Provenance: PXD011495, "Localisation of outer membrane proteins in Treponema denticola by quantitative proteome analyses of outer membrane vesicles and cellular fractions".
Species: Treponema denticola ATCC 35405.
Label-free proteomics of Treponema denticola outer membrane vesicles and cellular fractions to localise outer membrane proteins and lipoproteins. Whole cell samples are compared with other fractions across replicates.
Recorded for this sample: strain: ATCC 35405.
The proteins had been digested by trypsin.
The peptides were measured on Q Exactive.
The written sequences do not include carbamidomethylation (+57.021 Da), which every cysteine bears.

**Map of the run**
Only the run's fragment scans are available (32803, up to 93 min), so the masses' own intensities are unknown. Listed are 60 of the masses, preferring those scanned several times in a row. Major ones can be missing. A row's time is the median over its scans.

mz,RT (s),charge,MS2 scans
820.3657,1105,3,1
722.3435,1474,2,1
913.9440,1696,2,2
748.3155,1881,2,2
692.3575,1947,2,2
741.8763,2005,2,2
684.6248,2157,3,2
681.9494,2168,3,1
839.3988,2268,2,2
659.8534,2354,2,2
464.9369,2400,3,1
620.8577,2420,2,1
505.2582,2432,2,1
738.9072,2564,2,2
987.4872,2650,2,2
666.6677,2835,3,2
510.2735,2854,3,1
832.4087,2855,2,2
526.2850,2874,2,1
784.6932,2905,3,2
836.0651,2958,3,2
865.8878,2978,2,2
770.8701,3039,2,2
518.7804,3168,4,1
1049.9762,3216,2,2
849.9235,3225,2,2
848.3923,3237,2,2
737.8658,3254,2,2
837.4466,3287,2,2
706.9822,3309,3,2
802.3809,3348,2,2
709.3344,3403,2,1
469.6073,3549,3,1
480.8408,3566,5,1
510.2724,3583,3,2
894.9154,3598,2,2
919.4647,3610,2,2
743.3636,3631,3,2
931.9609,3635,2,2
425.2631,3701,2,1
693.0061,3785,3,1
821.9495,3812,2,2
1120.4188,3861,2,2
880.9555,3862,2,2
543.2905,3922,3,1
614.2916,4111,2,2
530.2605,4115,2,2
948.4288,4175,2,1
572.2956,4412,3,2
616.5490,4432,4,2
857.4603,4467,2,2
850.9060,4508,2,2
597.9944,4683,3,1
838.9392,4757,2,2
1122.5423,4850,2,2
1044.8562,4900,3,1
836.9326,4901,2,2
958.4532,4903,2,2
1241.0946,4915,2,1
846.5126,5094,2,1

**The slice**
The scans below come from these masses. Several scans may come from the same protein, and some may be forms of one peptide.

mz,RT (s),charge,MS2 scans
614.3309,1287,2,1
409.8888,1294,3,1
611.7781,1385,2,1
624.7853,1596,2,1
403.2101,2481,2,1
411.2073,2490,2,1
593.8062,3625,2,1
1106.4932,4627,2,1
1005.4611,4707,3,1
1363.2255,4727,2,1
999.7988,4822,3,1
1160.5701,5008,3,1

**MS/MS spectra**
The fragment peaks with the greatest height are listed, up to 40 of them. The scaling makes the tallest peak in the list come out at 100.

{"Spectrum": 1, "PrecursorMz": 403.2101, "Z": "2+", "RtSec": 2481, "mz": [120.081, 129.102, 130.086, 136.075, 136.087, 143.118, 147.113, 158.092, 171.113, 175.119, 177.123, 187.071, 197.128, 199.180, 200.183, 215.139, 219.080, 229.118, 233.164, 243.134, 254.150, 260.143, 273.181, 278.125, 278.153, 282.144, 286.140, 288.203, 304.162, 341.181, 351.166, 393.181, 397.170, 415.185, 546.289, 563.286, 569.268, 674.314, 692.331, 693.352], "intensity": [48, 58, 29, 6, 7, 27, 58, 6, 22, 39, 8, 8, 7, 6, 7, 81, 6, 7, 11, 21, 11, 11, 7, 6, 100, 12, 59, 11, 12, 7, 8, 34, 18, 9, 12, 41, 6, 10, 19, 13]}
Best match: LEGIDMK [99%]
Peak identities:
y1-H2O: 129.102
y1-NH3: 130.086
int. GI-CO: 143.118
y1: 147.113
int. GI: 171.113
int. EG: 187.071
a2: 215.139
int. ID: 229.118
b2: 243.134
y2-H2O: 260.143
y2: 278.153
y5++: 282.144
int. GID: 286.140
y3: 393.181
int. EGID: 415.185
y5: 563.286
y6-H2O: 674.314
y6: 692.331

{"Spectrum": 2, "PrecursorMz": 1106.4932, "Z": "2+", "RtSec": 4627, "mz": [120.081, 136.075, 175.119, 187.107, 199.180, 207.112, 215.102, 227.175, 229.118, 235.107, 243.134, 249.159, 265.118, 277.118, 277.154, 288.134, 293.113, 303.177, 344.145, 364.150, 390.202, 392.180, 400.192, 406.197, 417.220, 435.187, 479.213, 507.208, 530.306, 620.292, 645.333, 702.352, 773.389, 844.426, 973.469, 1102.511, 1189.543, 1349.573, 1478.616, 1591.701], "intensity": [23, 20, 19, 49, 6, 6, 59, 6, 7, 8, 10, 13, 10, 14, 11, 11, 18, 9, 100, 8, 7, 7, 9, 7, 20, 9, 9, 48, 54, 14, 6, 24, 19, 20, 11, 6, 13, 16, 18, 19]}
Best match: DVEYIIECSEEAAGDINQR via the M+1 peak [90%]
Peak identities:
Y immonium: 136.075
y1: 175.119
a2: 187.107
int. II-CO: 199.180
b2: 215.102
int. II: 227.175
int. VE: 229.118
int. IE: 243.134
int. YI-CO: 249.159
int. EY-CO: 265.118
int. YI: 277.154
int. EY: 293.113
y2: 303.177
b3: 344.145
int. VEY: 392.180
y3-NH3: 400.192
int. EYI: 406.197
y3: 417.220
a4: 479.213
b4: 507.208
y4: 530.306
b5: 620.292
y5: 645.333
y6: 702.352
y7: 773.389
y8: 844.426
y9: 973.469
y10: 1102.511
y11: 1189.543
y12: 1349.573
y13: 1478.616
y14: 1591.701

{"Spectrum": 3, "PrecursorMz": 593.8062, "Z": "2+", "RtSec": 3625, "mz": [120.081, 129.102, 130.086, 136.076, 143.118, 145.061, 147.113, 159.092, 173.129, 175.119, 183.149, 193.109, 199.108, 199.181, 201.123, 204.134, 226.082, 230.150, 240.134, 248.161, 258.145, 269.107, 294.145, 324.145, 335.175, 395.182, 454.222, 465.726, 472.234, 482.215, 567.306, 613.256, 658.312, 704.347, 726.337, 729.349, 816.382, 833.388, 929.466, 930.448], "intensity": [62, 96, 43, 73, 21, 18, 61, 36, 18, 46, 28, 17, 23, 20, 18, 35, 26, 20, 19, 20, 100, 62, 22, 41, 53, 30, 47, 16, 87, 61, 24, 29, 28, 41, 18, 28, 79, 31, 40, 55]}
Best match: SGILSAWHMGK [99%]
Peak identities:
y1-H2O: 129.102
y1-NH3: 130.086
b2: 145.061
y1: 147.113
W immonium: 159.092
int. LS-CO: 173.129
int. LS: 201.123
y2: 204.134
a3: 230.150
b3-H2O: 240.134
b3: 258.145
int. HM: 269.107
int. WH: 324.145
y3: 335.175
int. AWH: 395.182
y4-H2O: 454.222
y4: 472.234
int. SAWH: 482.215
y5: 658.312
y6: 729.349
y7: 816.382
y8: 929.466

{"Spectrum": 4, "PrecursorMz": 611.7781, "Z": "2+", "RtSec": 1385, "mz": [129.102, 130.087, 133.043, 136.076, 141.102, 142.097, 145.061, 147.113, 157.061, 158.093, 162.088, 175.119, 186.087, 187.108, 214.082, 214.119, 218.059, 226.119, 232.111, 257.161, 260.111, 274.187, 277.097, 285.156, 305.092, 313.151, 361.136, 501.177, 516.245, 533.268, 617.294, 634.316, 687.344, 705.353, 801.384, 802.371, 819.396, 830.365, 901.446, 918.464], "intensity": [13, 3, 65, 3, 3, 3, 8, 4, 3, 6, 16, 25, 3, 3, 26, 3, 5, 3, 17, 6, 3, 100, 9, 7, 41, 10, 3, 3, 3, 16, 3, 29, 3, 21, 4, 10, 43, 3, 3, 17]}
Best match: SGCVNATGSDVR [99%]
Peak identities:
C(cam) immonium: 133.043
b2: 145.061
y1-NH3: 158.093
y1: 175.119
int. NA: 186.087
int. VN: 214.119
int. GC: 218.059
y2-NH3: 257.161
y2: 274.187
a3: 277.097
int. VNA: 285.156
b3: 305.092
int. TGSD: 361.136
b5-NH3: 501.177
y5-NH3: 516.245
y5: 533.268
y6-NH3: 617.294
y6: 634.316
y7-H2O: 687.344
y7: 705.353
y8-H2O: 801.384
y8-NH3: 802.371
y8: 819.396
y9: 918.464

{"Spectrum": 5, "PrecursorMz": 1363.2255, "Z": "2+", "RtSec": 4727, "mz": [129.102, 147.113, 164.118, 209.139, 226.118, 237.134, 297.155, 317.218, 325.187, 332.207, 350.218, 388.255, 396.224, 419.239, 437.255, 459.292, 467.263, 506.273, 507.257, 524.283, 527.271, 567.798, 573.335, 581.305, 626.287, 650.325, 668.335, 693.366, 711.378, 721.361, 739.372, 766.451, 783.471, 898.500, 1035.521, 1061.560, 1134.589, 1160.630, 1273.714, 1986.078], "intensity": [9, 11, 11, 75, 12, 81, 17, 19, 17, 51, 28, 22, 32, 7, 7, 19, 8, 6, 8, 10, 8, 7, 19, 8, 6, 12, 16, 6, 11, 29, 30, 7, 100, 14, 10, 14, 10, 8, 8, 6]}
Best match: HVISSGSAPQAVMSVLVYDPLNAAGLK via the M+1 peak [99%]
Peak identities:
y1-H2O: 129.102
y1: 147.113
a2: 209.139
int. PQ: 226.118
b2: 237.134
int. APQ: 297.155
y3: 317.218
int. PLN: 325.187
b3-H2O: 332.207
b3: 350.218
y4: 388.255
int. PQAV: 396.224
b4-H2O: 419.239
b4: 437.255
y5: 459.292
int. PLNAA: 467.263
b5-H2O: 506.273
b5: 524.283
y6: 573.335
b6: 581.305
b7-H2O: 650.325
b7: 668.335
a8: 711.378
b8-H2O: 721.361
b8: 739.372
y8-NH3: 766.451
y8: 783.471
y9: 898.500
b11: 1035.521
y10: 1061.560
b12: 1134.589
y11: 1160.630
y12: 1273.714
y19: 1986.078

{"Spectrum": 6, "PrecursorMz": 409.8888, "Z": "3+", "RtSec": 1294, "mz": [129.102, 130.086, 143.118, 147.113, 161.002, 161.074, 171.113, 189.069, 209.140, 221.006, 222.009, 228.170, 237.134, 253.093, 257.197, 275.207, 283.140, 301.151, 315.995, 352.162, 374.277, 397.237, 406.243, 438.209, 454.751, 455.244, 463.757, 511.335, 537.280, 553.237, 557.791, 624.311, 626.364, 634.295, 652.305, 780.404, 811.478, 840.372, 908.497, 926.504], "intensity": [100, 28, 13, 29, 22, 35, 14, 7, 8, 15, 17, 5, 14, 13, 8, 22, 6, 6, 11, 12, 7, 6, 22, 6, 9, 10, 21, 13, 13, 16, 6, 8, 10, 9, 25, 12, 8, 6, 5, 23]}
Best match: LGMN(+0.98)GKDHVKK [99%]
Peak identities:
y1-H2O: 129.102
y1-NH3: 130.086
a2: 143.118
y1: 147.113
b2: 171.113
y2-H2O: 257.197
y2: 275.207
int. N(+0.98)GK: 301.151
int. DHV: 352.162
y3: 374.277
y7-H2O++: 397.237
y7++: 406.243
int. GKDH: 438.209
y8-H2O++: 454.751
y8-NH3++: 455.244
y8++: 463.757
y4: 511.335
y10++: 557.791
y5: 626.364
y7: 811.478
y8-H2O: 908.497
y8: 926.504

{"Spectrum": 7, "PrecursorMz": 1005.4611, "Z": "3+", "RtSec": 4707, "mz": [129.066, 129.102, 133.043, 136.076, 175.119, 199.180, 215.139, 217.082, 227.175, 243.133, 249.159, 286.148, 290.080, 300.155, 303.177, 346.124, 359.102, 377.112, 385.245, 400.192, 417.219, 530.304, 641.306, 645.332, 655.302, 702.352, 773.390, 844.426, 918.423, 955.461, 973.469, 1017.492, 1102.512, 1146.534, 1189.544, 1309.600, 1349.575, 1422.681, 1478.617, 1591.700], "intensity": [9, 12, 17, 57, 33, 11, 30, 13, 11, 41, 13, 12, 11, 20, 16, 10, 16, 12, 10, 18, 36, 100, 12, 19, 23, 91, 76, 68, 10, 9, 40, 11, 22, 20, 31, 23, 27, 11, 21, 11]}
Best match: LEGIDM(+15.99)KDVEYIIECSEEAAGDINQR via the M+1 peak [99%]
Peak identities:
int. AG: 129.066
C(cam) immonium: 133.043
Y immonium: 136.076
y1: 175.119
int. II-CO: 199.180
a2: 215.139
int. SE: 217.082
int. II: 227.175
b2: 243.133
y2-NH3: 286.148
int. EC: 290.080
b3: 300.155
y2: 303.177
int. SEE: 346.124
int. ECS-H2O: 359.102
int. ECS: 377.112
y3-NH3: 400.192
y3: 417.219
y4: 530.304
y5: 645.332
b11++: 655.302
y6: 702.352
y7: 773.390
y8: 844.426
b8: 918.423
y9-H2O: 955.461
y9: 973.469
b9: 1017.492
y10: 1102.512
b10: 1146.534
y11: 1189.544
b11: 1309.600
y12: 1349.575
b12: 1422.681
y13: 1478.617
y14: 1591.700

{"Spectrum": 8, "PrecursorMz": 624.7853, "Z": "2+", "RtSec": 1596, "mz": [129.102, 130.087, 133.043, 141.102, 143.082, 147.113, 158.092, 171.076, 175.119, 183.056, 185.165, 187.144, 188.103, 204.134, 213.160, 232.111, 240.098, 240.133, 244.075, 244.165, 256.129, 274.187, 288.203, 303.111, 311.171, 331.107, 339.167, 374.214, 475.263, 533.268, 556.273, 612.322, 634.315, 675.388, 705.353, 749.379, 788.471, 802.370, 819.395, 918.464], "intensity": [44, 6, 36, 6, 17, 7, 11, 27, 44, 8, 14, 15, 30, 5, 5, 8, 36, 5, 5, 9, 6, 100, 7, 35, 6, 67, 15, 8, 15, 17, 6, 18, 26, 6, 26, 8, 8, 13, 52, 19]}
Against scan 4, this peptide measures about 26.01 Da heavier. The peaks in common include that scan's y1, y2, y5, y6, y7, y8 and y9. Moved by the same mass: scan 4's b2 to 171.076, b3 to 331.107.
Best match: (+26.02)-SGCVNATGSDVR [85%]
Peak identities:
C(cam) immonium: 133.043
a2: 143.082
y1-NH3: 158.092
b2: 171.076
y1: 175.119
y2: 274.187
a3: 303.111
b3: 331.107
y5: 533.268
y6: 634.315
y7: 705.353
y8-NH3: 802.370
y8: 819.395
y9: 918.464

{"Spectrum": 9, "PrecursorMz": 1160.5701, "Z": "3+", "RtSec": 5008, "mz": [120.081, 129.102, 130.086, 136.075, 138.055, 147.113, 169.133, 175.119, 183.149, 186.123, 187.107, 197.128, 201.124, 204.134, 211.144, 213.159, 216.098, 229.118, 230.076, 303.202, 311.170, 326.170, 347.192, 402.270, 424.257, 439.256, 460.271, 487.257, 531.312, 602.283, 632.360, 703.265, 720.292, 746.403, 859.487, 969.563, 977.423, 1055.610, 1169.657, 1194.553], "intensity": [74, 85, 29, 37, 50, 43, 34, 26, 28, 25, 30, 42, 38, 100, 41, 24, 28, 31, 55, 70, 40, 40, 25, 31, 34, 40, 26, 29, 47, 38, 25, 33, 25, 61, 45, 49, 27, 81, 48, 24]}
Best match: DLPLFEDM(+15.99)IGGFAVMLSADDGVNPVINTEVVGK via the M+1 peak [65%]; else DLPLFEDM(+15.99)IGGFAVMLSADDGVN(+0.98)PVINTEVVGK [20%]
Peak identities under the best match:
F immonium: 120.081
y1-H2O: 129.102
y1-NH3: 130.086
y1: 147.113
int. PV-CO: 169.133
int. LP-CO: 183.149
y2-H2O: 186.123
y2-NH3: 187.107
int. PV: 197.128
a2: 201.124
y2: 204.134
int. LP: 211.144
int. VI: 213.159
int. NT: 216.098
b2: 229.118
y3: 303.202
int. VNP: 311.170
b3: 326.170
y4: 402.270
int. NPVI: 424.257
b4: 439.256
int. PLFE: 487.257
y5: 531.312
int. PLFED: 602.283
y6: 632.360
y7: 746.403
y8: 859.487
b8: 977.423
y10: 1055.610
y11: 1169.657

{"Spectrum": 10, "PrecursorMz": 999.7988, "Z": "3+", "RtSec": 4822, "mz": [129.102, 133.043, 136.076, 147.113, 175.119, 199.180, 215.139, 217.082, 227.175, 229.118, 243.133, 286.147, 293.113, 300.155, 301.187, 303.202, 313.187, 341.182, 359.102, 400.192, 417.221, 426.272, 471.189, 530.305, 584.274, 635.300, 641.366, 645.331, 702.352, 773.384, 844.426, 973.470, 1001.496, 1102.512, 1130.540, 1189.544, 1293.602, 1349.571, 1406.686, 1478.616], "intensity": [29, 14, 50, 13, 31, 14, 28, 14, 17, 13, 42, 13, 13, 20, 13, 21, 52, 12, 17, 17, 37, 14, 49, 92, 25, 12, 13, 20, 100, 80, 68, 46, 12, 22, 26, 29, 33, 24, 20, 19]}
Best match: LEGIDMKDVEYIIECSEEAAGDINQR [99%]
Peak identities:
C(cam) immonium: 133.043
Y immonium: 136.076
y1: 175.119
int. II-CO: 199.180
a2: 215.139
int. SE: 217.082
int. II: 227.175
int. ID: 229.118
b2: 243.133
int. EY: 293.113
b3: 300.155
y3-NH3: 400.192
y3: 417.221
y4: 530.305
y5: 645.331
y6: 702.352
y7: 773.384
y8: 844.426
y9: 973.470
b9: 1001.496
y10: 1102.512
b10: 1130.540
y11: 1189.544
b11: 1293.602
y12: 1349.571
b12: 1406.686
y13: 1478.616

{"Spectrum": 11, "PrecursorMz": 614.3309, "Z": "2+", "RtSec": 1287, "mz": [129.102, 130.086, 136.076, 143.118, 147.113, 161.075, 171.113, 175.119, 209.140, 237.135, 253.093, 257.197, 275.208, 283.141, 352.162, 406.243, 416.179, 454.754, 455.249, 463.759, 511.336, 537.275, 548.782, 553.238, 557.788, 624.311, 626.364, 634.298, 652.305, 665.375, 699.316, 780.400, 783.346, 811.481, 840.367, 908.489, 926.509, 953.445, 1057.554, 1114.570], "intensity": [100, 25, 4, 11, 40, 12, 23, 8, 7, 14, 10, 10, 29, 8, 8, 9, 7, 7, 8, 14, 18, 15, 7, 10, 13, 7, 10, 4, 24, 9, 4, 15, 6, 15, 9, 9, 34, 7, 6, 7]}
The same neutral mass as scan 6, in a different charge state and at about the same time. Shared peaks include that scan's y2, y4, y5, y7, y7++, y8, y8++ and y10++.
Best match: LGMN(+0.98)GKDHVKK [99%]
Peak identities:
y1-H2O: 129.102
y1-NH3: 130.086
a2: 143.118
y1: 147.113
b2: 171.113
int. HV-CO: 209.140
int. HV: 237.135
int. DH: 253.093
y2-H2O: 257.197
y2: 275.208
int. DHV: 352.162
y7++: 406.243
int. N(+0.98)GKD: 416.179
y8-H2O++: 454.754
y8-NH3++: 455.249
y8++: 463.759
y4: 511.336
y10-H2O++: 548.782
y10++: 557.788
y5: 626.364
b7-H2O: 699.316
y7: 811.481
y8-H2O: 908.489
y8: 926.509
b9: 953.445
y9: 1057.554
y10: 1114.570

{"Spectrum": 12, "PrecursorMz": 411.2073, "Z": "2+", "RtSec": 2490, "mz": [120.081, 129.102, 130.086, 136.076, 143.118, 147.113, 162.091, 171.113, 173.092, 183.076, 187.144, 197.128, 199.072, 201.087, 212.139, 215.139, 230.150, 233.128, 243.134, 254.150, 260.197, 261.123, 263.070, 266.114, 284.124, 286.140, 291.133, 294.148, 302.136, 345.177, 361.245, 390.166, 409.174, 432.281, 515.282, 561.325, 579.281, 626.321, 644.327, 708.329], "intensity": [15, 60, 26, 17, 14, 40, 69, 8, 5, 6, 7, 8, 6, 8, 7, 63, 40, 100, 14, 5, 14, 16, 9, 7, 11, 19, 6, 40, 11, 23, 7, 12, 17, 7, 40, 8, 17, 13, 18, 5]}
Compared with scan 1, the neutral mass is about 15.99 Da heavier. Recurring here: scan 1's b2 and y1. Moved by the same mass: scan 1's y2 to 294.148, y3 to 409.174, y5 to 579.281, y6 to 708.329.
Best match: LEGIDM(+15.99)K [99%]
Peak identities:
y1-H2O: 129.102
y1-NH3: 130.086
y1: 147.113
a2: 215.139
y2-CH4SO: 230.150
b2: 243.134
int. GID: 286.140
y2: 294.148
y3-CH4SO: 345.177
y3: 409.174
y5-CH4SO: 515.282
y5: 579.281
y6-CH4SO: 644.327
y6: 708.329

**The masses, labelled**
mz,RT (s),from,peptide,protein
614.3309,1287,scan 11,LGMN(+0.98)GKDHVKK,grdC
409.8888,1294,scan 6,LGMN(+0.98)GKDHVKK,grdC
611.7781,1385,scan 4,SGCVNATGSDVR,grdC
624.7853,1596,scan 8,(+26.02)-SGCVNATGSDVR,grdC
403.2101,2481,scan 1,LEGIDMK,grdC
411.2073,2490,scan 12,LEGIDM(+15.99)K,grdC
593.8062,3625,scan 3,SGILSAWHMGK,grdC
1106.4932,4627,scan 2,DVEYIIECSEEAAGDINQR via the M+1 peak,grdC
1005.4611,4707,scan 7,LEGIDM(+15.99)KDVEYIIECSEEAAGDINQR via the M+1 peak,grdC
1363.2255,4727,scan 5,HVISSGSAPQAVMSVLVYDPLNAAGLK via the M+1 peak,grdC
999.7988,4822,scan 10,LEGIDMKDVEYIIECSEEAAGDINQR,grdC
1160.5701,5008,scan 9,DLPLFEDM(+15.99)IGGFAVMLSADDGVNPVINTEVVGK via the M+1 peak (uncertain),grdC

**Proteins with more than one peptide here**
- Scans 1, 2, 3, 4, 5, 6, 7, 8, 9, 10, 11 and 12: 8 peptides of Glycine reductase complex protein GrdC (grdC, Q73R51). These scans cover residues 195-231, 244-255 and 291-361 of its 512 residues.